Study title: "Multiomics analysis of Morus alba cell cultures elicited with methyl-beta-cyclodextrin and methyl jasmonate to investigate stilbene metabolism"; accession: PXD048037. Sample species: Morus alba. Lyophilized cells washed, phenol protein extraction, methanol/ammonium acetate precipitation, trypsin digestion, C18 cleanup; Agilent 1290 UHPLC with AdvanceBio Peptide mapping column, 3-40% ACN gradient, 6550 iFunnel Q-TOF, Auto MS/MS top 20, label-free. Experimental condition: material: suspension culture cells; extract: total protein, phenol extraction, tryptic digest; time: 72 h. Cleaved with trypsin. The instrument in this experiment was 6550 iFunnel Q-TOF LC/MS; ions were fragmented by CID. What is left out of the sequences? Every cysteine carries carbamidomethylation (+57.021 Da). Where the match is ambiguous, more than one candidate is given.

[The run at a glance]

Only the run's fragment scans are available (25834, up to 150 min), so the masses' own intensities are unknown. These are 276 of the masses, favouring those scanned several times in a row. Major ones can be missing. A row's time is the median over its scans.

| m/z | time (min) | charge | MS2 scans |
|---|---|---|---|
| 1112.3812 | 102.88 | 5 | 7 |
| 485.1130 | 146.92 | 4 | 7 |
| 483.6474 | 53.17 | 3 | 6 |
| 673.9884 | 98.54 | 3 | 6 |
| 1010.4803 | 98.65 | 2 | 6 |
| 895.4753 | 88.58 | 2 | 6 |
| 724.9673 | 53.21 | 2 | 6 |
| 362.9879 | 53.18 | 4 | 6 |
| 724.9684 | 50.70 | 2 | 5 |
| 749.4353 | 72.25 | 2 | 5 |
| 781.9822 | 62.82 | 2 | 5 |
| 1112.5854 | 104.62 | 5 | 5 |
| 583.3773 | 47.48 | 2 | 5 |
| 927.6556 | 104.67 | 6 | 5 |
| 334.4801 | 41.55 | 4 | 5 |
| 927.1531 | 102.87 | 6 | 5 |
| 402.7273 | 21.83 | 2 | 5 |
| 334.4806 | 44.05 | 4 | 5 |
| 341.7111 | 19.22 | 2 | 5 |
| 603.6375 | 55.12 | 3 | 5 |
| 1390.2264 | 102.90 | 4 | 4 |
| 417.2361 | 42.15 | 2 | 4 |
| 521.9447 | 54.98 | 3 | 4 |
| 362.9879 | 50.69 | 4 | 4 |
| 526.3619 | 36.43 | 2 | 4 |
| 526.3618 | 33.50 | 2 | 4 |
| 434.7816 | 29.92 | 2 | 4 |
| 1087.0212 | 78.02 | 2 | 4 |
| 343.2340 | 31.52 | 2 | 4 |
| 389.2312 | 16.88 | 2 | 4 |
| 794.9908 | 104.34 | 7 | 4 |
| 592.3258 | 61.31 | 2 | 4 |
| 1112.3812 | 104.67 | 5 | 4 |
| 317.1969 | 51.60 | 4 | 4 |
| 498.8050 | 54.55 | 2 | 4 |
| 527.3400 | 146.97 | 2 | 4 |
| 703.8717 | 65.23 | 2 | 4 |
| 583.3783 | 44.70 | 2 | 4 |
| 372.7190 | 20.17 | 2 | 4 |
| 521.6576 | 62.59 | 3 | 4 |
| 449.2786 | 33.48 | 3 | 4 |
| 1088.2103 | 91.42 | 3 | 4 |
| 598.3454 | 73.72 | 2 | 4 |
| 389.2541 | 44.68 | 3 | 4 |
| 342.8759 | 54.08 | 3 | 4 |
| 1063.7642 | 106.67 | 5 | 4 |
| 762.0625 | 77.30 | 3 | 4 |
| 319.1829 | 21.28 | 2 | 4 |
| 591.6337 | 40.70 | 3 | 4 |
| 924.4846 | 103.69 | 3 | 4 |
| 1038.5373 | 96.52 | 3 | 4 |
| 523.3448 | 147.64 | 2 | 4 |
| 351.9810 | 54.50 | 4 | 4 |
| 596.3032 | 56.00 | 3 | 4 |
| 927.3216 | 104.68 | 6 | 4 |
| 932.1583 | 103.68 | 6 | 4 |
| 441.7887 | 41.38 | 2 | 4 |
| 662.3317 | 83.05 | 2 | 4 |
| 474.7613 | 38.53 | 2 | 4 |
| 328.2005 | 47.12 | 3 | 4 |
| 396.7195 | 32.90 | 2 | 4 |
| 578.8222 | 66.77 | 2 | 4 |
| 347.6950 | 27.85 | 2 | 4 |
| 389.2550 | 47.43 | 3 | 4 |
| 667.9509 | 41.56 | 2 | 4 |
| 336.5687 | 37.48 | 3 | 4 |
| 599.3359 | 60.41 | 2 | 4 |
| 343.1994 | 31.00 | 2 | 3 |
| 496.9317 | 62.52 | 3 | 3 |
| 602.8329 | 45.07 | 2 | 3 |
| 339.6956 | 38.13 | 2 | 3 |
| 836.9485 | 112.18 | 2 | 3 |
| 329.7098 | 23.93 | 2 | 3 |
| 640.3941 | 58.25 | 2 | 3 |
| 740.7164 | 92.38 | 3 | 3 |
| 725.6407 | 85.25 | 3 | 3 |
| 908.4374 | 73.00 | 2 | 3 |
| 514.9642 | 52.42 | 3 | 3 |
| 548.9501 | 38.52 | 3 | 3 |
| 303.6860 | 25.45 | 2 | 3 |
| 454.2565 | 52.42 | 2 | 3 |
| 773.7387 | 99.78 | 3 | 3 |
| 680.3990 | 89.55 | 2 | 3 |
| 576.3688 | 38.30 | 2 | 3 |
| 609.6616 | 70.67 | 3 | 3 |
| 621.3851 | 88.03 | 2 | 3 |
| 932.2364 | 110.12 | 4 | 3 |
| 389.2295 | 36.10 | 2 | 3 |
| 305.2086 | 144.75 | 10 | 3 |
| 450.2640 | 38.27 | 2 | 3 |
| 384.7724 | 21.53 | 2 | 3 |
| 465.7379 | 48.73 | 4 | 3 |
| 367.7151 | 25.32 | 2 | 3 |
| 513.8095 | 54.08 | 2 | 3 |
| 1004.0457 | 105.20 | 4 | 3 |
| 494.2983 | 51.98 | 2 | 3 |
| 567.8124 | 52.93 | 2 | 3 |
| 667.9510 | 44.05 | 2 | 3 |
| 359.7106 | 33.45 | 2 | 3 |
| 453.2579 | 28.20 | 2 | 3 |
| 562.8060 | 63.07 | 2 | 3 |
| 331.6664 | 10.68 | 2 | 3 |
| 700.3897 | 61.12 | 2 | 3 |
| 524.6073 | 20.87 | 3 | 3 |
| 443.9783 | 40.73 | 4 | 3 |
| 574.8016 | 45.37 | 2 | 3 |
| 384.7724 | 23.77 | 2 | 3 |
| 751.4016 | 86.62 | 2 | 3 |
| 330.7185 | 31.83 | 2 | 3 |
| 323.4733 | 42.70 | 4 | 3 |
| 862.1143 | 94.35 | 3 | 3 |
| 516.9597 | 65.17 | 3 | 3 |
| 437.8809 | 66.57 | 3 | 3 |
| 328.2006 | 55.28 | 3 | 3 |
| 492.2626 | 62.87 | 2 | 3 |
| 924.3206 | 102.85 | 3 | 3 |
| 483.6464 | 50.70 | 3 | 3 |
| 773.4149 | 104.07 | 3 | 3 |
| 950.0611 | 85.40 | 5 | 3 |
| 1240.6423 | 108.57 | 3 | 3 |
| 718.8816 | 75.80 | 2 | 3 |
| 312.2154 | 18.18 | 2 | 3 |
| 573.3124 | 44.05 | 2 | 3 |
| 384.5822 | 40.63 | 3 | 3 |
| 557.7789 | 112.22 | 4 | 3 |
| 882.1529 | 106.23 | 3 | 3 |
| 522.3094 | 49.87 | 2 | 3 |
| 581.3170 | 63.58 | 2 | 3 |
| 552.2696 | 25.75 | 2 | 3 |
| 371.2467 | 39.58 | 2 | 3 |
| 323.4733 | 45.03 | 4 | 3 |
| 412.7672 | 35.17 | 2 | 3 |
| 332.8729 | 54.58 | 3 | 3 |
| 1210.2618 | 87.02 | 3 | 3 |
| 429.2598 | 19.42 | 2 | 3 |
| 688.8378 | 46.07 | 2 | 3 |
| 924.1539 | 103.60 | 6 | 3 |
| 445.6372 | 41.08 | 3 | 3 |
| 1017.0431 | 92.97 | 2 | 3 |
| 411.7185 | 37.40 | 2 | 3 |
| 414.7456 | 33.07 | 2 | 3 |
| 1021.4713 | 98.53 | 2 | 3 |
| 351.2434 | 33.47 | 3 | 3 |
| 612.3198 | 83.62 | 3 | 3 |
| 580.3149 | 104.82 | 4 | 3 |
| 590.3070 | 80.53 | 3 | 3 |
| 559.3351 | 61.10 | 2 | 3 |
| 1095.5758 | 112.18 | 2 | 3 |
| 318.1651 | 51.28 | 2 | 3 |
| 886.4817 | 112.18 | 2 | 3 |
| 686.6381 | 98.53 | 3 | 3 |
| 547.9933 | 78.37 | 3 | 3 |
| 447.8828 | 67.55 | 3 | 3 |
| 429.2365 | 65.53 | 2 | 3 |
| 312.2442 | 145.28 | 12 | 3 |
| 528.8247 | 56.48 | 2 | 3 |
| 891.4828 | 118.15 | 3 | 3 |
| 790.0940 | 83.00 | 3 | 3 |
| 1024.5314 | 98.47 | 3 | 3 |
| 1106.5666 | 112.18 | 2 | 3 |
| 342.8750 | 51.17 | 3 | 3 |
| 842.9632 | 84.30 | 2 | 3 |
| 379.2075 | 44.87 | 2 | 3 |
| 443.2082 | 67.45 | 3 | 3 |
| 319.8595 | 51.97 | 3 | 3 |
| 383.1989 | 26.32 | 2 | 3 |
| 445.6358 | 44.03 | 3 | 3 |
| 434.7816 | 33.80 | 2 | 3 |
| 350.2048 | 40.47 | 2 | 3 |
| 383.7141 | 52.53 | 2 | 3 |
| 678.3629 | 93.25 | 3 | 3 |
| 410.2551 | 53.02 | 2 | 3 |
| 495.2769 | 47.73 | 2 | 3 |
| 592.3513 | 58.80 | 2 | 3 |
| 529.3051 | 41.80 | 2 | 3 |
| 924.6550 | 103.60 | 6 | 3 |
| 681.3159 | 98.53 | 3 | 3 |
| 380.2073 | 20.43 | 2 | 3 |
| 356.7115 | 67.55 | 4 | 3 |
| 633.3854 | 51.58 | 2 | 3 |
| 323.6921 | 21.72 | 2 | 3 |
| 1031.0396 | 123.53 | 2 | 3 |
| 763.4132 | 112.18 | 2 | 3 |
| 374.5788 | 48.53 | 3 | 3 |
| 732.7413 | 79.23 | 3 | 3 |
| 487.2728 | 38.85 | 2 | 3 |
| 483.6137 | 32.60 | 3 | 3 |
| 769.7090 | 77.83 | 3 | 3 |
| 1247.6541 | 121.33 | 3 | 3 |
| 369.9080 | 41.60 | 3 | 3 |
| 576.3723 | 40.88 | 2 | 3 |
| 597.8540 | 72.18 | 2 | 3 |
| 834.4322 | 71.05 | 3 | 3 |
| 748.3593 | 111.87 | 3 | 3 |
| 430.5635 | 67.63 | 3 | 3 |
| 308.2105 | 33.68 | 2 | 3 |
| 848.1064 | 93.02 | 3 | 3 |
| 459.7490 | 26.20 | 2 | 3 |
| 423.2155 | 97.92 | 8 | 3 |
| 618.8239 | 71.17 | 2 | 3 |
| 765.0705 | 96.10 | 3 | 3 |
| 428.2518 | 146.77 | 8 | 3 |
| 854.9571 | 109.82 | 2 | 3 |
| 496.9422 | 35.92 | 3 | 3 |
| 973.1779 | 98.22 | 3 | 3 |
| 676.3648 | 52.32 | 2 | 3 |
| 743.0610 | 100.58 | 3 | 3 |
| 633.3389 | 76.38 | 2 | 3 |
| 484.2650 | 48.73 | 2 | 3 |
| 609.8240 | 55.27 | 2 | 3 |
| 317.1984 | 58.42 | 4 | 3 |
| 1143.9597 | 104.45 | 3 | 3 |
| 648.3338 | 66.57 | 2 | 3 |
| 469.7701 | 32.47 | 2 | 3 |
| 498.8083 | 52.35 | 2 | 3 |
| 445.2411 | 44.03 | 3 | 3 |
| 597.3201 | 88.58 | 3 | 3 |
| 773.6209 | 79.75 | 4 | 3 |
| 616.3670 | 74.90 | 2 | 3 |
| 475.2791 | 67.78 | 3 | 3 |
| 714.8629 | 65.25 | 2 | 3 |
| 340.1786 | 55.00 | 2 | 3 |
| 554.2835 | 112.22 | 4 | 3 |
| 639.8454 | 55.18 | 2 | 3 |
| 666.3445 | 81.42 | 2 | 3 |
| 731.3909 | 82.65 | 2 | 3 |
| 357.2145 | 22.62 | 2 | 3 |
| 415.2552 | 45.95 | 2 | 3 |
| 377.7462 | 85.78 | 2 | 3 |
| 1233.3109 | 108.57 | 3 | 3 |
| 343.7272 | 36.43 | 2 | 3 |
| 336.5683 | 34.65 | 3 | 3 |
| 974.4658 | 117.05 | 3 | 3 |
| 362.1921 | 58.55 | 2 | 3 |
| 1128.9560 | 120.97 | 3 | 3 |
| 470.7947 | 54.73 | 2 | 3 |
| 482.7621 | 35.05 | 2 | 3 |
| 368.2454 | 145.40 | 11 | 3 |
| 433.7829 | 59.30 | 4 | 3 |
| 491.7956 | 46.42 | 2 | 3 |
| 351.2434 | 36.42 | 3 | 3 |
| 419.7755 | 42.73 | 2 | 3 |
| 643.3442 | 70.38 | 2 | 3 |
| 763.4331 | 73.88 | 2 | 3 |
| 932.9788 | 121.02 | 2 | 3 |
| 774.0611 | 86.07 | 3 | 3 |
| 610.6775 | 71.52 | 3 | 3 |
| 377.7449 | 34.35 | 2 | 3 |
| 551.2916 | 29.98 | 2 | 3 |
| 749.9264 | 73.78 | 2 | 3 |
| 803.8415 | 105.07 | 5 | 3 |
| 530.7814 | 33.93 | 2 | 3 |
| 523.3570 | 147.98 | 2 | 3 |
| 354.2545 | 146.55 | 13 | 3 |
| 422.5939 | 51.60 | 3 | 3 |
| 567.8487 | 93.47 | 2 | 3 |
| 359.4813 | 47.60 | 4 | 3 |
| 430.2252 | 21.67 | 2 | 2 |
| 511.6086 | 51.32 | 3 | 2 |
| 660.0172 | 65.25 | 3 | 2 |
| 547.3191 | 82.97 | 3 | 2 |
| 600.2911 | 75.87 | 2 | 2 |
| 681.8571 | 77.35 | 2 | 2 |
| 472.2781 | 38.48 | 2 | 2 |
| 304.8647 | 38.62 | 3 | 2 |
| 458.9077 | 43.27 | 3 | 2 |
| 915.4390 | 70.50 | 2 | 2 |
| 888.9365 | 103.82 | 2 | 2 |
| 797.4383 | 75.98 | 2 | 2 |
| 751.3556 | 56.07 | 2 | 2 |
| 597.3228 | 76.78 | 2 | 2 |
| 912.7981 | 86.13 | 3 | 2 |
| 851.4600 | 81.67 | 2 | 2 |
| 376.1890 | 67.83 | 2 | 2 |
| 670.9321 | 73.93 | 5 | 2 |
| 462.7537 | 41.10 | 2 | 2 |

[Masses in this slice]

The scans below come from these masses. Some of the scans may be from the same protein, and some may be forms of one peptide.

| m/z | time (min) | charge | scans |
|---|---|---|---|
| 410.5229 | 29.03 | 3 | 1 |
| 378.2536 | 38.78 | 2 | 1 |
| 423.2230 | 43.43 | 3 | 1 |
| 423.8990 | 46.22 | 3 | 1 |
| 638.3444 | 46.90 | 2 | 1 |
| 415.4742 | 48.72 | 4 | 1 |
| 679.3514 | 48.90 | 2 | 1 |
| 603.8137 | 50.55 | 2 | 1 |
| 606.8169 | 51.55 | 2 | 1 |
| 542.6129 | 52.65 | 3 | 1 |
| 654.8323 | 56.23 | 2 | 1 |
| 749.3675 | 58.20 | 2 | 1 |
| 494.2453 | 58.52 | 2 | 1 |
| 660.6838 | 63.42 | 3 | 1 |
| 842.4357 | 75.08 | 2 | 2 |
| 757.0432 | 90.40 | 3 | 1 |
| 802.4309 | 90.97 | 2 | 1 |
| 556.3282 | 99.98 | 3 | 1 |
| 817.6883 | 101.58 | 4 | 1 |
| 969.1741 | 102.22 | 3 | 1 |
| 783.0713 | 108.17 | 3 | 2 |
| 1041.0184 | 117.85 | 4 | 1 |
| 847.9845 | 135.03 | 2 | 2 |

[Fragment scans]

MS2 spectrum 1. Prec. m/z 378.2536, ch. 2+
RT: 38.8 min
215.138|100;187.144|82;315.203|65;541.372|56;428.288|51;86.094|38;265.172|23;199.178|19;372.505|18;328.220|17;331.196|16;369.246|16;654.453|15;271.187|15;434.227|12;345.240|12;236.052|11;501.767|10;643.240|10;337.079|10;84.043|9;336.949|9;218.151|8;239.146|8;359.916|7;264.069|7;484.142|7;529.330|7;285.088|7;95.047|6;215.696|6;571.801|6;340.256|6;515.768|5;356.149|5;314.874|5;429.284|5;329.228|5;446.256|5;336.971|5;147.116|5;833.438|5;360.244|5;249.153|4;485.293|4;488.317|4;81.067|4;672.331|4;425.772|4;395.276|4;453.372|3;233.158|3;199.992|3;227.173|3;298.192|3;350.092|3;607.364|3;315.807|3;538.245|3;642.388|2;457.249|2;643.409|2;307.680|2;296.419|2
Ions assigned:
147.12  y1
218.15  y2
315.20  y3
428.29  y4
541.37  y5
271.19  y5 2+
654.45  y6
215.14  b2
328.22  b3
187.14  a2
369.25  p-H2O 2+
86.09  L/I immonium
Peptide call: TLIIPAK (99%)
Source protein: LsmAD domain-containing protein (L484_013450, W9QDV1, Morus notabilis)

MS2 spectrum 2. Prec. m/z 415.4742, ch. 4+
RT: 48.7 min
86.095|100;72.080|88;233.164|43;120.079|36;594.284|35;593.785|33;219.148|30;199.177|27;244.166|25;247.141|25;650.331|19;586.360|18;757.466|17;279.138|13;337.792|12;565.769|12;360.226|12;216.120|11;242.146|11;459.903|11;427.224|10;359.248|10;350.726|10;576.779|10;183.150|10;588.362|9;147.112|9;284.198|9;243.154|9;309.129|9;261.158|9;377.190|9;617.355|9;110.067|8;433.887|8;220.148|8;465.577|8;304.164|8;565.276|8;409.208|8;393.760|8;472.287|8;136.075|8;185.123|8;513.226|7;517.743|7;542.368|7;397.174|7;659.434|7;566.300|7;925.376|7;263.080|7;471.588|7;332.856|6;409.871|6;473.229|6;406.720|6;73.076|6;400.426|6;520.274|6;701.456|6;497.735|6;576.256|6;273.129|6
Ions assigned:
147.11  y1
244.17  y2
473.23  y7 2+
565.28  y9 2+
377.19  y9 3+
593.79  y10 2+
650.33  y11 2+
433.89  y11 3+
471.59  y12 3+
247.14  b2
360.23  b3
219.15  a2
233.16  internal FL-CO
261.16  internal FL
284.20  internal LLG
72.08  V immonium
86.10  L/I immonium
120.08  F immonium
136.08  Y immonium
594.28  y10 2+ iso1
Peptide call: VFLLGPSHHYYTPK (98%)
Source protein: Protein MEMO1 (L484_008520, W9RJB8, Morus notabilis)

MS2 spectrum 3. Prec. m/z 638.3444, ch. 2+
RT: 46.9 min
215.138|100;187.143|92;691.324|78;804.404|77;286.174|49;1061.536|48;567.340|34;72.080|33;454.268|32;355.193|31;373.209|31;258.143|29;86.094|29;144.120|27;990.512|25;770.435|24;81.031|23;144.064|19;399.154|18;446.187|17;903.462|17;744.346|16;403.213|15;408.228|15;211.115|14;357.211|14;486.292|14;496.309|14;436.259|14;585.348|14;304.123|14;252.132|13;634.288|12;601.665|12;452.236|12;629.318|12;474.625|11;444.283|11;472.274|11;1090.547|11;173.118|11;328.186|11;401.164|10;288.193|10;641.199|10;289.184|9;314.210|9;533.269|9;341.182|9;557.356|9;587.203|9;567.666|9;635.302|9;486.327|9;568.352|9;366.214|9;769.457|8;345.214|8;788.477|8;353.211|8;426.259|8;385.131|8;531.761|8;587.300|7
Ions assigned:
289.18  y3
634.29  y6
691.32  y7
804.40  y8
903.46  y9
452.24  y9 2+
990.51  y10
1061.54  y11
215.14  b2
286.17  b3
373.21  b4
472.27  b5
585.35  b6
355.19  b4-H2O
454.27  b5-H2O
567.34  b6-H2O
187.14  a2
345.21  a4
444.28  a5
258.14  internal ASV
357.21  internal SVLG
401.16  internal EEAA
72.08  V immonium
86.09  L/I immonium
Peptide call: TLASVLGSEEAAK (99%)
Source protein: Inhibitor I9 domain-containing protein (L484_003889, W9S1E1, Morus notabilis)

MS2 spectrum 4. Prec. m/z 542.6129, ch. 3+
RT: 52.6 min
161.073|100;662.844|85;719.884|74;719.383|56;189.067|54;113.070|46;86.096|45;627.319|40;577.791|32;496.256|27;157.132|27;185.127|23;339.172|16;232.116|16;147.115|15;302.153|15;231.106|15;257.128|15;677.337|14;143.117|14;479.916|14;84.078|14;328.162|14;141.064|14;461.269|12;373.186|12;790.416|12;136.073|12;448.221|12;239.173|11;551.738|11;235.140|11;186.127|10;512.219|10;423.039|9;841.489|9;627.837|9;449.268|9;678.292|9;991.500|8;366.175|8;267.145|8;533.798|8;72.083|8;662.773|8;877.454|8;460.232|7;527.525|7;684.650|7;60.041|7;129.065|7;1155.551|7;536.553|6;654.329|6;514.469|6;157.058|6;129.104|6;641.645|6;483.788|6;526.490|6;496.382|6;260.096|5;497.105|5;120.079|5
Ions assigned:
147.12  y1
461.27  y4
677.34  y6
339.17  y6 2+
790.42  y7
877.45  y8
991.50  y9
496.26  y9 2+
577.79  y10 2+
627.32  y11 2+
662.84  y12 2+
719.38  y13 2+
189.07  b2
302.15  b3
373.19  b4
654.33  y12-NH3 2+
161.07  a2
157.13  internal LA-CO
185.13  internal LA
72.08  V immonium
86.10  L/I immonium
136.07  Y immonium
719.88  y13 2+ iso1
Peptide call: GMLAVYNSLSEEGKK (99%)
Source protein: Acetohydroxy-acid reductoisomerase (L484_004803, W9R9X3, Morus notabilis)

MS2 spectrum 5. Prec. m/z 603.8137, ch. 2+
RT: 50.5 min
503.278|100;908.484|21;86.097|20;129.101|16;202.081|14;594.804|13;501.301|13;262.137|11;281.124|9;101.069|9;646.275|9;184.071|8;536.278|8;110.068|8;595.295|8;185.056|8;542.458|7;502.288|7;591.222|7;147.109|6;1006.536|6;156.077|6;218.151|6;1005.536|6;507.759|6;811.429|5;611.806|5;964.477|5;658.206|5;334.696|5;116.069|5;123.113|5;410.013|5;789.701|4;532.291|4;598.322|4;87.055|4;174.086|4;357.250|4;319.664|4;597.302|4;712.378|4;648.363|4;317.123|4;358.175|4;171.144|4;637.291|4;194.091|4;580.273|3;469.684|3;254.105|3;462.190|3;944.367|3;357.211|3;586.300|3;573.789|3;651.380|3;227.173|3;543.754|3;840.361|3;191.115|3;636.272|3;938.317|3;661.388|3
Ions assigned:
501.30  y5
648.36  y6
811.43  y7
908.48  y8
1005.54  y9
503.28  y9 2+
202.08  b2
129.10  y1-H2O
184.07  b2-H2O
185.06  b2-NH3
281.12  b3-H2O
87.06  a1
174.09  a2
594.80  p-H2O 2+
595.30  p-NH3 2+
358.18  internal PPY
86.10  L/I immonium
1006.54  y9 iso1
Peptide call: NSPPYFGPSLK (98%)
Source protein: Fumarylacetoacetase (L484_013629, W9QM42, Morus notabilis)

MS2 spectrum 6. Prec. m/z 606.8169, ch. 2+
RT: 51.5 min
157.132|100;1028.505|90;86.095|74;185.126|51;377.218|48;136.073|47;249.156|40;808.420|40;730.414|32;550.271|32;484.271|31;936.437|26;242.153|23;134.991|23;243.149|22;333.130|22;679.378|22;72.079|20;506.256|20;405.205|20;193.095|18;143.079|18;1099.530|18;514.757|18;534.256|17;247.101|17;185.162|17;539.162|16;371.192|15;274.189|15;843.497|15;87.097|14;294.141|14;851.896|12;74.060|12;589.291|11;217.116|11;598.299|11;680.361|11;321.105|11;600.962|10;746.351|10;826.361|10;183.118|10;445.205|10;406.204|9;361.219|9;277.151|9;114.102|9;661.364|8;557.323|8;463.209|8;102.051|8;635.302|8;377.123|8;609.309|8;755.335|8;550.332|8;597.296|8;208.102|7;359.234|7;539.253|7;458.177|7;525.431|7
Ions assigned:
274.19  y2
550.33  y4
679.38  y5
808.42  y6
1028.51  y8
514.76  y8 2+
1099.53  y9
550.27  y9 2+
185.13  b2
242.15  b3
405.21  b4
534.26  b5
826.36  b7
661.36  y5-H2O
157.13  a2
377.22  a4
598.30  p-NH3 2+
72.08  V immonium
86.10  L/I immonium
136.07  Y immonium
87.10  L/I immonium iso1
Peptide call: LAGYEEYIVR (99%)
Source protein: Acetohydroxy-acid reductoisomerase (L484_004803, W9R9X3, Morus notabilis)

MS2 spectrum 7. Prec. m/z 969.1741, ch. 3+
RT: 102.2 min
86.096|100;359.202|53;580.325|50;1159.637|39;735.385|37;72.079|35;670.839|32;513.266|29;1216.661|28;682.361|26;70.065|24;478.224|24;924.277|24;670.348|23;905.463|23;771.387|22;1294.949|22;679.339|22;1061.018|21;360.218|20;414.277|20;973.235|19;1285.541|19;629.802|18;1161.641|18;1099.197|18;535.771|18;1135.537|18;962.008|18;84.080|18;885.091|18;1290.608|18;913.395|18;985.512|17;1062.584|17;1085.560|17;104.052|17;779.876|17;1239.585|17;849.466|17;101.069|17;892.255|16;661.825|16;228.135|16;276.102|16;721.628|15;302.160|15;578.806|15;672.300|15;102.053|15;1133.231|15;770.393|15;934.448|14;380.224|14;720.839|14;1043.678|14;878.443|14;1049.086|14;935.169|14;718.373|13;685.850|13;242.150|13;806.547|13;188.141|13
Ions assigned:
359.20  y3
1062.58  y9
1159.64  y10
580.33  y10 2+
1216.66  y11
779.88  b15 2+
276.10  internal SMG
70.07  P immonium
72.08  V immonium
86.10  L/I immonium
104.05  M immonium
Peptide call: TSLDGLVSHFDSVISMGPTIIYNVPSR (60%)
Source protein: 4-hydroxy-tetrahydrodipicolinate synthase (L484_022449, W9QS36, Morus notabilis), if the peptide is right

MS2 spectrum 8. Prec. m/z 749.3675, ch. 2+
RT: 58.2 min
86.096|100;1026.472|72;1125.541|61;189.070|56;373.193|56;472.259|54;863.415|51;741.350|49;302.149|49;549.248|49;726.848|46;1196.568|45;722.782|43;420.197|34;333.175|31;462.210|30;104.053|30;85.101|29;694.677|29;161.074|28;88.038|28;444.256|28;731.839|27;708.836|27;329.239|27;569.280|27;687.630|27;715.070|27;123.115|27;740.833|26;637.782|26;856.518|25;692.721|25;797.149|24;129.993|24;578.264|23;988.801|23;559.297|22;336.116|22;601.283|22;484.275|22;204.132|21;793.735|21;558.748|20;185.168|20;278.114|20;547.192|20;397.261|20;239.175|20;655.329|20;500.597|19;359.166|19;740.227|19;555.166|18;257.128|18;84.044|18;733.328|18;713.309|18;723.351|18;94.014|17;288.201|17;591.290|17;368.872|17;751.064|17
Against scan 4, the neutral mass is about 128.10 Da lighter. The peaks in common include that scan's b2, b3 and b4. Moved by the same mass, divided by the ion's charge: that scan's y4 to 333.18 (y3 here), y6 to 549.25 (y5 here), y9 to 863.42 (y8 here), y13 2+ to 655.33 (y12 2+ here).
Ions assigned:
204.13  y2
333.18  y3
549.25  y5
863.42  y8
1026.47  y9
1125.54  y10
1196.57  y11
655.33  y12 2+
189.07  b2
302.15  b3
373.19  b4
472.26  b5
161.07  a2
84.04  E-H2O immonium
86.10  L/I immonium
104.05  M immonium
Peptide call: GMLAVYNSLSEEGK (99%)
Source protein: Acetohydroxy-acid reductoisomerase (L484_004803, W9R9X3, Morus notabilis)

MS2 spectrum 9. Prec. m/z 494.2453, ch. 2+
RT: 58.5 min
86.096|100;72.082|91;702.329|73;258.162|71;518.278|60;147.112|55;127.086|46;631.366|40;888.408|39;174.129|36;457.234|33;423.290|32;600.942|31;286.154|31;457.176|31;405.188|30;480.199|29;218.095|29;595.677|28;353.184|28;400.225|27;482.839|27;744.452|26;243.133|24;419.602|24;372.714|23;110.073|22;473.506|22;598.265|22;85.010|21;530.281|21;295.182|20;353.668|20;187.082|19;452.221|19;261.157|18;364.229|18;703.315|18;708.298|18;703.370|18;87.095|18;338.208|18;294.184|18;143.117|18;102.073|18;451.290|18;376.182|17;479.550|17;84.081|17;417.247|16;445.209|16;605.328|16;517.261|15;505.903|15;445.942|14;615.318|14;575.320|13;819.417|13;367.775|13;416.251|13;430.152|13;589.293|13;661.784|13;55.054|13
Ions assigned:
147.11  y1
294.18  y2
702.33  y5
888.41  y6
286.15  b2
258.16  a2
72.08  V immonium
84.08  K-NH3 immonium
Peptide call: VWNMYFK (90%)
Source protein: chorismate mutase (L484_020959, W9QTD0, Morus notabilis)

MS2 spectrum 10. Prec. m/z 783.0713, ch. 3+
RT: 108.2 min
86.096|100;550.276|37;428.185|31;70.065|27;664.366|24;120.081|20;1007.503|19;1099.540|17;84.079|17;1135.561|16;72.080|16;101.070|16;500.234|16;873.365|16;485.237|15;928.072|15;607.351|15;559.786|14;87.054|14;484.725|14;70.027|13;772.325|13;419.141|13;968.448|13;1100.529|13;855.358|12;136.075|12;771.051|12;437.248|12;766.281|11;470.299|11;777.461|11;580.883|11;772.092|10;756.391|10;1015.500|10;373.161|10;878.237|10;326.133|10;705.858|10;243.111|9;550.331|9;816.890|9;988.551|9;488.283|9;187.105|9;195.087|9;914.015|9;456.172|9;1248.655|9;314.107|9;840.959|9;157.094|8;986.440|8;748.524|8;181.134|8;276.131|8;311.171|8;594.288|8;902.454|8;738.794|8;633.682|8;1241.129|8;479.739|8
Ions assigned: none
Peptide call: none found

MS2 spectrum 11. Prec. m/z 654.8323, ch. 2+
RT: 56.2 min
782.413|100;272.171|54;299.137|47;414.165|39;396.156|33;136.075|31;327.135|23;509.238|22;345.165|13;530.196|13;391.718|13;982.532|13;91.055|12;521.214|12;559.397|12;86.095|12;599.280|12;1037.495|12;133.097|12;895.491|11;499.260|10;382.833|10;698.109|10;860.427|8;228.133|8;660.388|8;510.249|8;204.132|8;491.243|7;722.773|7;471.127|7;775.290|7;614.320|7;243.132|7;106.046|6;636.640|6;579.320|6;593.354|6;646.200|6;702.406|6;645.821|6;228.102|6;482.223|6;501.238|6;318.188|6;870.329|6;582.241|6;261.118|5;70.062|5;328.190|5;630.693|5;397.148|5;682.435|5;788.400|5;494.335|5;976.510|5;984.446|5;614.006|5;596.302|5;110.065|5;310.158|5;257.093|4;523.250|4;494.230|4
Ions assigned:
272.17  y2
501.24  y4
614.32  y5
782.41  y7
391.72  y7 2+
895.49  y8
982.53  y9
327.14  b2
414.17  b3
1037.50  b9
396.16  b3-H2O
509.24  b4-H2O
299.14  a2
645.82  p-H2O 2+
228.13  internal LN
70.06  P immonium
86.10  L/I immonium
136.08  Y immonium
Peptide call: YYSLPALNDPR (99%)
Source protein: Aconitate hydratase (L484_026617, W9T0N0, Morus notabilis)

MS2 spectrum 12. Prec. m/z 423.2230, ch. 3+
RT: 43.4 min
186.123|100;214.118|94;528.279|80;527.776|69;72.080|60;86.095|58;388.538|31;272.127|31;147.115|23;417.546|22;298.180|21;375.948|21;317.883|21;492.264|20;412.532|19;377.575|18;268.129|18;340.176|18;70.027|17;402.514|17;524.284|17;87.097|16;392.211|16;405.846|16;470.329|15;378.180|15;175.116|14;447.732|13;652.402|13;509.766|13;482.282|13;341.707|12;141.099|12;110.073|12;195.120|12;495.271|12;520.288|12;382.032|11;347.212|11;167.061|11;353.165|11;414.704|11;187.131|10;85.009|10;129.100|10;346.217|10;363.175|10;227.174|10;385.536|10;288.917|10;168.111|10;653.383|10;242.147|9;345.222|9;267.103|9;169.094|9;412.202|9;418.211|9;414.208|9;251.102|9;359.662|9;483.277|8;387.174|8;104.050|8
Ions assigned:
175.12  y1
345.22  y3
482.28  y4
392.21  y7 2+
492.26  y9 2+
527.78  y10 2+
214.12  b2
447.73  y8-H2O 2+
268.13  b3-NH3
186.12  a2
417.55  p-NH3 3+
242.15  internal VAA
72.08  V immonium
86.10  L/I immonium
104.05  M immonium
110.07  H immonium
528.28  y10 2+ iso1
Peptide call: NVAAEMGLHGIR (98%)
Source protein: Xanthoxin dehydrogenase (L484_008603, W9RU72, Morus notabilis)

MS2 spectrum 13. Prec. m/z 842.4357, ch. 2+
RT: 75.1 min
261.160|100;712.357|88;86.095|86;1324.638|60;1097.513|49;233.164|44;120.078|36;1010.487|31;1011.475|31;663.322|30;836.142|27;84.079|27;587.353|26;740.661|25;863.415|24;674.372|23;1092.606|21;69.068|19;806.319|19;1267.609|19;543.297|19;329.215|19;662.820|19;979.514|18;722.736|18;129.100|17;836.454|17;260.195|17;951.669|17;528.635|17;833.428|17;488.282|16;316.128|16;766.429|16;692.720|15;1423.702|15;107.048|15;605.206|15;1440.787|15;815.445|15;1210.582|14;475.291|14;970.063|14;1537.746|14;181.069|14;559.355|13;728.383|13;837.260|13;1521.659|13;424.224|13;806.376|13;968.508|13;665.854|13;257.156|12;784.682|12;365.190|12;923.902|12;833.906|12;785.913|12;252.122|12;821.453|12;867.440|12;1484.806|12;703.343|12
Ions assigned:
260.20  y2
475.29  y4
806.38  y7
863.42  y8
1010.49  y9
1097.51  y10
1210.58  y11
1267.61  y12
1324.64  y13
662.82  y13 2+
1423.70  y14
712.36  y14 2+
261.16  b2
587.35  b6
821.45  b8
979.51  b10
1537.75  b15
329.22  y3-H2O
703.34  y14-H2O 2+
233.16  a2
559.36  a6
833.43  p-H2O 2+
833.91  p-NH3 2+
86.10  L/I immonium
120.08  F immonium
663.32  y13 2+ iso1
Peptide call: LFVGGLSFGTDDQSLK (99%)
Source protein: Glycine-rich RNA-binding protein 2 (L484_002067, W9R7J8, Morus notabilis)

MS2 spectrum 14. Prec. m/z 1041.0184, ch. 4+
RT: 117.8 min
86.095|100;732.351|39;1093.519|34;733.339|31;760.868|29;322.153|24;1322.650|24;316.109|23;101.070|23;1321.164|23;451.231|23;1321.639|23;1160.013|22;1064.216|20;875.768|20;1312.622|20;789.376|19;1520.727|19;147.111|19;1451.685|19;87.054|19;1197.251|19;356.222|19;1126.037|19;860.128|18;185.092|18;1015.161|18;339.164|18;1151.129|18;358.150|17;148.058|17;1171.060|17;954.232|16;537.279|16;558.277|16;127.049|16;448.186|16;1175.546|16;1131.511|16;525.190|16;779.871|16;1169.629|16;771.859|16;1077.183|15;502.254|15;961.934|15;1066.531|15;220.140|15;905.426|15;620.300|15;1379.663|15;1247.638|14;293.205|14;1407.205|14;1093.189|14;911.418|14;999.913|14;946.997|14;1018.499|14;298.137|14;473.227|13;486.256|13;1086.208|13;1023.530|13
Ions assigned:
147.11  y1
620.30  y4
1093.52  y9
1520.73  y14
760.87  y14 2+
1407.21  y25 2+
1197.25  y32 3+
356.22  b3
451.23  b8 2+
732.35  b13 2+
911.42  b16 2+
1321.16  b23 2+
1018.50  y8-H2O
779.87  b14-H2O 2+
1312.62  b23-NH3 2+
101.07  a1
448.19  internal SSIC
86.10  L/I immonium
87.05  N immonium
Peptide call: QKVESELSSICSDIMNVIDEHLIPSATAGESTVFYYK (90%)
Source protein: 14-3-3-like protein D (L484_004812, W9RKB8, Morus notabilis)

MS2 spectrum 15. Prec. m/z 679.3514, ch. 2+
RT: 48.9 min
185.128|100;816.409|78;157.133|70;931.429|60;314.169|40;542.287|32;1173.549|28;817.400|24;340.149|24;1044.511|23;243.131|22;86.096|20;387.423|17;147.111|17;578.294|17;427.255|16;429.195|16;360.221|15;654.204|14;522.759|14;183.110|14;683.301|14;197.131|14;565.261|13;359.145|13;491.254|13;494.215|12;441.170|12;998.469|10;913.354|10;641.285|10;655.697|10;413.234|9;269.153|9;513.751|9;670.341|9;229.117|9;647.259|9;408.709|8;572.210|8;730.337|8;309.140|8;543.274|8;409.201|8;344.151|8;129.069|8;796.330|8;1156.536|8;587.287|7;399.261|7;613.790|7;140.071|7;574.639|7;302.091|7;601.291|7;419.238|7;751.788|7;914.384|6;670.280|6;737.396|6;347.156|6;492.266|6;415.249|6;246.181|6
Ions assigned:
147.11  y1
246.18  y2
360.22  y3
816.41  y7
408.71  y7 2+
931.43  y8
1044.51  y9
522.76  y9 2+
1173.55  y10
587.29  y10 2+
185.13  b2
314.17  b3
427.26  b4
542.29  b5
998.47  b9
513.75  y9-H2O 2+
1156.54  y10-NH3
157.13  a2
399.26  a4
670.34  p-H2O 2+
229.12  internal ID
441.17  internal DPNN
86.10  L/I immonium
Peptide call: ALEIDPNNMNVK (90%)
Source protein: peptidylprolyl isomerase (L484_015821, W9RDP0, Morus notabilis)

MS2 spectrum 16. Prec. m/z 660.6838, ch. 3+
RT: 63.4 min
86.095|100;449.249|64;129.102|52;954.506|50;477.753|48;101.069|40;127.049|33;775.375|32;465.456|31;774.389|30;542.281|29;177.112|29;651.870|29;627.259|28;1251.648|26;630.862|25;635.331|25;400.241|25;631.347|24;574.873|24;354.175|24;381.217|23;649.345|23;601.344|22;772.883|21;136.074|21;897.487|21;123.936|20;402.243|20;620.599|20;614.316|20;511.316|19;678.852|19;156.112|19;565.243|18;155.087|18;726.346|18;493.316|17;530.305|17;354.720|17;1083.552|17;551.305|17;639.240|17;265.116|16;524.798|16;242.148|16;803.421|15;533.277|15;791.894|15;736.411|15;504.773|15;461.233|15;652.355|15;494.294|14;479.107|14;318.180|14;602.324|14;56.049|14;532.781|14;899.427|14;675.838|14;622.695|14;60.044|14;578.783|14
Ions assigned:
402.24  y3
530.31  y4
601.34  y5
897.49  y8
449.25  y8 2+
954.51  y9
477.75  y9 2+
791.89  y15 2+
242.15  b2
511.32  b5
1083.55  b11
1251.65  b13
533.28  y10-NH3 2+
726.35  y14-H2O 2+
381.22  b4-NH3
493.32  b5-H2O
494.29  b5-NH3
551.31  b6-NH3
736.41  b7-H2O
101.07  a1
354.18  internal QGPA
60.04  S immonium
86.10  L/I immonium
Peptide call: QIGVIGWGSQGPAQAQNLR (99%)
Source protein: Acetohydroxy-acid reductoisomerase (L484_004803, W9R9X3, Morus notabilis)

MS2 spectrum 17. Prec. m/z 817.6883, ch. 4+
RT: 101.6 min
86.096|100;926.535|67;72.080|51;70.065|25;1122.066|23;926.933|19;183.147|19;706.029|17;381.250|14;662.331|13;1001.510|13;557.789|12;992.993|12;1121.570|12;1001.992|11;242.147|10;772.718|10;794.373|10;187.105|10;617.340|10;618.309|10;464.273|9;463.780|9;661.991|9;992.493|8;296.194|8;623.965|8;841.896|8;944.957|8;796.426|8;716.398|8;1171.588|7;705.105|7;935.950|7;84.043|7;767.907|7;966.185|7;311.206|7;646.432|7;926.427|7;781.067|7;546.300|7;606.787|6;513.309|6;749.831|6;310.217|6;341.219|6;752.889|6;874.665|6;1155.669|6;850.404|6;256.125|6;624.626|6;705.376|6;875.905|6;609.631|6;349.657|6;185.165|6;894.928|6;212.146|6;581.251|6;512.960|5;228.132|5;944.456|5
Ions assigned:
546.30  y5
617.34  y6
716.40  y7
926.54  y9
463.78  y9 2+
513.31  y10 2+
228.13  b3
557.79  b11 2+
850.40  b16 2+
944.46  b18 2+
705.38  b20 3+
1122.07  b21 2+
1171.59  b22 2+
341.22  internal LVAG
381.25  internal PLVA
70.07  P immonium
72.08  V immonium
86.10  L/I immonium
944.96  b18 2+ iso1
Peptide call: GGLVHPHTSVEDLDELSTLLQ[Deamidated]VPLVAGTVNR (35%); alternatively GGLVHPHTSVEDLDELSTLLQVPLVAGTVNR picked at isotope +1 (10%)
Source protein: Eukaryotic translation initiation factor 6 (EIF6, W9RQ79, Morus notabilis), if the peptide is right

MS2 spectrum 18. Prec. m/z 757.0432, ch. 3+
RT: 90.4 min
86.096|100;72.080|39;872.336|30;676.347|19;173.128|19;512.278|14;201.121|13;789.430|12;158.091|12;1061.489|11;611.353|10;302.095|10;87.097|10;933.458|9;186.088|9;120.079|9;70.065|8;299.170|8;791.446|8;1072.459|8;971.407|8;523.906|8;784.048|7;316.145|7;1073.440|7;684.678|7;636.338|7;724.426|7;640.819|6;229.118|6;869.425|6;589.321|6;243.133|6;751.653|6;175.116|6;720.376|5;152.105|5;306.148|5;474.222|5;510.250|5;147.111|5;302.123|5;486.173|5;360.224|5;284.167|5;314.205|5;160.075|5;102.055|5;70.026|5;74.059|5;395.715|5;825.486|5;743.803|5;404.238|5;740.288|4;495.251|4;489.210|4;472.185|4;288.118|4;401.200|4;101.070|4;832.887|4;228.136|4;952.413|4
Ions assigned:
175.12  y1
872.34  y7
971.41  y8
1072.46  y9
186.09  b2
299.17  b3
512.28  b5
611.35  b6
724.43  b7
825.49  b8
740.29  y6-NH3
495.25  b5-NH3
158.09  a2
173.13  internal VT-CO
201.12  internal VT
228.14  internal IN
314.21  internal VLT
72.08  V immonium
74.06  T immonium
86.10  L/I immonium
120.08  F immonium
Peptide call: NAINVVLTSADVTVDGFCMSR (90%)
Source protein: Protein EXORDIUM (L484_012731, W9R7W8, Morus notabilis)

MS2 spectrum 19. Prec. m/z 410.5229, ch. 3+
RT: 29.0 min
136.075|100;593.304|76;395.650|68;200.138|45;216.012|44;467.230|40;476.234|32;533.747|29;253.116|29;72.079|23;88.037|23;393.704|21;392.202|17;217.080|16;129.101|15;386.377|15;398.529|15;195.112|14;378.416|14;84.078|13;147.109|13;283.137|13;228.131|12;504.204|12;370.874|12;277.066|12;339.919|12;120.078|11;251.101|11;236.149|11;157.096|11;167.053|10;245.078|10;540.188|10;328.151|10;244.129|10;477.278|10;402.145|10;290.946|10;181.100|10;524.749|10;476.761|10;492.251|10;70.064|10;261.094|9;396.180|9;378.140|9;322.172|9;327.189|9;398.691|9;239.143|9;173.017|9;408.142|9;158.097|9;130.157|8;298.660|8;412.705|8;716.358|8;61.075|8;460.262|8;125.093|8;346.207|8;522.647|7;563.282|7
Ions assigned:
477.28  y4
239.14  y4 2+
476.23  y8 2+
533.75  y9 2+
408.14  b3
129.10  y1-H2O
195.11  y3-NH3 2+
460.26  y4-NH3
467.23  y8-H2O 2+
524.75  y9-H2O 2+
251.10  a2
72.08  V immonium
136.08  Y immonium
Peptide call: YDEMVDAMKK (90%)
Source protein: 14-3-3-like protein D (L484_004812, W9RKB8, Morus notabilis)

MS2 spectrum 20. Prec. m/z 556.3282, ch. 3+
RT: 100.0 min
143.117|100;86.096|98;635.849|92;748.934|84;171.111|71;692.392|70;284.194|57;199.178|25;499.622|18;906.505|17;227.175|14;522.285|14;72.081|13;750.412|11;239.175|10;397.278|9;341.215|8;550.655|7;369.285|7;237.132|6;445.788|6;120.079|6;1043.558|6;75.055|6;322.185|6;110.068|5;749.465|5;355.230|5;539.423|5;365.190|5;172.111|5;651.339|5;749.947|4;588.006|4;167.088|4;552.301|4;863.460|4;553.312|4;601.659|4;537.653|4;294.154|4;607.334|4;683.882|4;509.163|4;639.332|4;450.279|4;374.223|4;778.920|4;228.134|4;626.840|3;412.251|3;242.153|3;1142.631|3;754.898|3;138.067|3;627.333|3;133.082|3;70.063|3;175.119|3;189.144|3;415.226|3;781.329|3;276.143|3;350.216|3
Ions assigned:
175.12  y1
322.19  y2
651.34  y5
750.41  y6
906.51  y8
1043.56  y9
522.29  y9 2+
1142.63  y10
607.33  y11 2+
635.85  y12 2+
692.39  y13 2+
748.93  y14 2+
499.62  y14 3+
171.11  b2
284.19  b3
397.28  b4
626.84  y12-H2O 2+
627.33  y12-NH3 2+
683.88  y13-NH3 2+
450.28  b10-H2O 2+
143.12  a2
369.29  a4
550.66  p-NH3 3+
199.18  internal IL-CO
227.18  internal IL
228.13  internal GAV
237.13  internal VH
294.15  internal VHG
341.22  internal LGAV
355.23  internal LLGA
365.19  internal GAVH
72.08  V immonium
86.10  L/I immonium
120.08  F immonium
Peptide call: GILLGAVHGVVESLFR (99%)
Source protein: Acetohydroxy-acid reductoisomerase (L484_004803, W9R9X3, Morus notabilis)

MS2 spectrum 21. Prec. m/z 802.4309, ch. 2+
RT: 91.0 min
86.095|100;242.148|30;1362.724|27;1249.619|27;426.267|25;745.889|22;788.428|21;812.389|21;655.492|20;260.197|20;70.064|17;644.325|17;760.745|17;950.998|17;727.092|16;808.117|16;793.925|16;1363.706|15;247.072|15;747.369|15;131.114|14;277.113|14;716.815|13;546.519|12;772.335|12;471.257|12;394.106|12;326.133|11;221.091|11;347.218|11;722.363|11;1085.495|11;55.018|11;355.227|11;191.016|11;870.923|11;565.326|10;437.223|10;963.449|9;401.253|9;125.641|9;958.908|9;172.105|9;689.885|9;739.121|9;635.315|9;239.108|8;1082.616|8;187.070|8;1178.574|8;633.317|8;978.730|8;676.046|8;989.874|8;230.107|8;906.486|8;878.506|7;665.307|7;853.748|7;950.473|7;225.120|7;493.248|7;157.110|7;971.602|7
Ions assigned:
260.20  y2
722.36  y6
950.47  y8
1178.57  y10
1249.62  y11
1362.72  y12
745.89  y13 2+
242.15  b2
355.23  b3
426.27  b4
633.32  y5-H2O
225.12  b2-NH3
793.93  p-NH3 2+
86.10  L/I immonium
Peptide call: IQLADLDLAEFDIK (99%)
Source protein: peptidylprolyl isomerase (L484_015821, W9RDP0, Morus notabilis)

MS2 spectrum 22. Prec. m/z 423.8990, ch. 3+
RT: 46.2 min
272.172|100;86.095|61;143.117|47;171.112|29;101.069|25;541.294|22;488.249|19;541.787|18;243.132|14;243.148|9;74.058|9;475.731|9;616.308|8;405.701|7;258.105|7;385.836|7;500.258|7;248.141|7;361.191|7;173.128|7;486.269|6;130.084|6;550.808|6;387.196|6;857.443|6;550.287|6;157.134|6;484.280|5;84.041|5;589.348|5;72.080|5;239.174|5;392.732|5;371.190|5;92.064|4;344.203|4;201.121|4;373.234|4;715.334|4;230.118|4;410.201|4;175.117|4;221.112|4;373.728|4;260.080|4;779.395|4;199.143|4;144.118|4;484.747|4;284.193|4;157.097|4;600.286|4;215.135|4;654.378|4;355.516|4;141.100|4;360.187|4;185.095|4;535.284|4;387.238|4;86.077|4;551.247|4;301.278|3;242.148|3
Ions assigned: none
Peptide call: not identified

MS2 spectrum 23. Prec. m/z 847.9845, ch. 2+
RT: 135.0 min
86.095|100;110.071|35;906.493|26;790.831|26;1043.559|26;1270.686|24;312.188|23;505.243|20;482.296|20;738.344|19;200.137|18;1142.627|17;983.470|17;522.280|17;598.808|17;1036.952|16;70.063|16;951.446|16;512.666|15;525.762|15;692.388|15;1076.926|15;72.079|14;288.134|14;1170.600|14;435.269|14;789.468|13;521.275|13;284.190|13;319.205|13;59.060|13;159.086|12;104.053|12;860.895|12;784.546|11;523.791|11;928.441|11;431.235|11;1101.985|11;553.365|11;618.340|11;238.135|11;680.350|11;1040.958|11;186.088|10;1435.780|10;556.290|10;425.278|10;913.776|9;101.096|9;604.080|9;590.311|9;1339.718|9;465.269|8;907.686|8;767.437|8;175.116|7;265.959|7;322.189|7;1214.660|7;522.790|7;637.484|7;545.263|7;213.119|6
Relative to scan 20, this peptide measures about 27.99 Da heavier. Recurring here: scan 20's y1, y2, y8, y9, y9 2+, y10 and y13 2+. Moved by the same mass: scan 20's b3 to 312.19, b4 to 425.28.
Ions assigned:
175.12  y1
322.19  y2
435.27  y3
906.49  y8
1043.56  y9
522.28  y9 2+
1142.63  y10
1270.69  y12
692.39  y13 2+
312.19  b3
425.28  b4
482.30  b5
789.47  b8
72.08  V immonium
86.10  L/I immonium
110.07  H immonium
Peptide call: [Formyl]-GILLGAVHGVVESLFR (75%)
Source protein: Acetohydroxy-acid reductoisomerase (L484_004803, W9R9X3, Morus notabilis), if the peptide is right

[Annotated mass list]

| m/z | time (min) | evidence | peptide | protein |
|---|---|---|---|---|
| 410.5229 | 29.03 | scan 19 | YDEMVDAMKK | 14-3-3-like protein D (W9RKB8) |
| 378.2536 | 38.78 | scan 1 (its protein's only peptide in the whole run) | TLIIPAK | LsmAD domain-containing protein (W9QDV1) (rests on one peptide) |
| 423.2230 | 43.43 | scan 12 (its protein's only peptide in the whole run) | NVAAEMGLHGIR | Xanthoxin dehydrogenase (W9RU72) (rests on one peptide) |
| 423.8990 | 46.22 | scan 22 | not assigned | - |
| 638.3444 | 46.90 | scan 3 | TLASVLGSEEAAK | Inhibitor I9 domain-containing protein (W9S1E1) |
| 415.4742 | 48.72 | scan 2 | VFLLGPSHHYYTPK | Protein MEMO1 (W9RJB8) |
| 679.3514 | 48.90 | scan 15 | ALEIDPNNMNVK | peptidylprolyl isomerase (W9RDP0) |
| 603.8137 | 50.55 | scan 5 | NSPPYFGPSLK | Fumarylacetoacetase (W9QM42) |
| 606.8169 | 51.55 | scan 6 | LAGYEEYIVR | Acetohydroxy-acid reductoisomerase (W9R9X3) |
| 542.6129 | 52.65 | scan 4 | GMLAVYNSLSEEGKK | Acetohydroxy-acid reductoisomerase (W9R9X3) |
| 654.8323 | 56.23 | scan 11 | YYSLPALNDPR | Aconitate hydratase (W9T0N0) |
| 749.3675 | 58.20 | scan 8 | GMLAVYNSLSEEGK | Acetohydroxy-acid reductoisomerase (W9R9X3) |
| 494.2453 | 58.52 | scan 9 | VWNMYFK | chorismate mutase (W9QTD0) |
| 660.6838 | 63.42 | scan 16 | QIGVIGWGSQGPAQAQNLR | Acetohydroxy-acid reductoisomerase (W9R9X3) |
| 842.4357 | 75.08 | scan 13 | LFVGGLSFGTDDQSLK | Glycine-rich RNA-binding protein 2 (W9R7J8) |
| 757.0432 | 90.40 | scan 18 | NAINVVLTSADVTVDGFCMSR | Protein EXORDIUM (W9R7W8) |
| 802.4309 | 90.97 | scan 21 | IQLADLDLAEFDIK | peptidylprolyl isomerase (W9RDP0) |
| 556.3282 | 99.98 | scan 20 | GILLGAVHGVVESLFR | Acetohydroxy-acid reductoisomerase (W9R9X3) |
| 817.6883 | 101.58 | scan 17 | GGLVHPHTSVEDLDELSTLLQ[Deamidated]VPLVAGTVNR (only a guess) | EIF6, if the peptide is right |
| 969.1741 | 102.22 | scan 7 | TSLDGLVSHFDSVISMGPTIIYNVPSR (uncertain) | 4-hydroxy-tetrahydrodipicolinate synthase (W9QS36), if the peptide is right |
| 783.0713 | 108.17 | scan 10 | not assigned | - |
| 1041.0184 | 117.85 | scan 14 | QKVESELSSICSDIMNVIDEHLIPSATAGESTVFYYK | 14-3-3-like protein D (W9RKB8) |
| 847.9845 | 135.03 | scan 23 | [Formyl]-GILLGAVHGVVESLFR (uncertain) | Acetohydroxy-acid reductoisomerase (W9R9X3), if the peptide is right |

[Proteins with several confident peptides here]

- Scans 4, 6, 8, 16 and 20: 5 peptides of Acetohydroxy-acid reductoisomerase (L484_004803, W9R9X3, Morus notabilis). These scans cover residues 86-95, 113-131, 307-322 and 354-368 of its 427 residues. Scan 23 may belong here too.
- Scans 14 and 19: 2 peptides of 14-3-3-like protein D (L484_004812, W9RKB8, Morus notabilis). These scans cover residues 21-30 and 88-124 of its 644 residues.
- Scans 15 and 21: 2 peptides of peptidylprolyl isomerase (L484_015821, W9RDP0, Morus notabilis). These scans cover residues 475-488 and 490-501 of its 547 residues.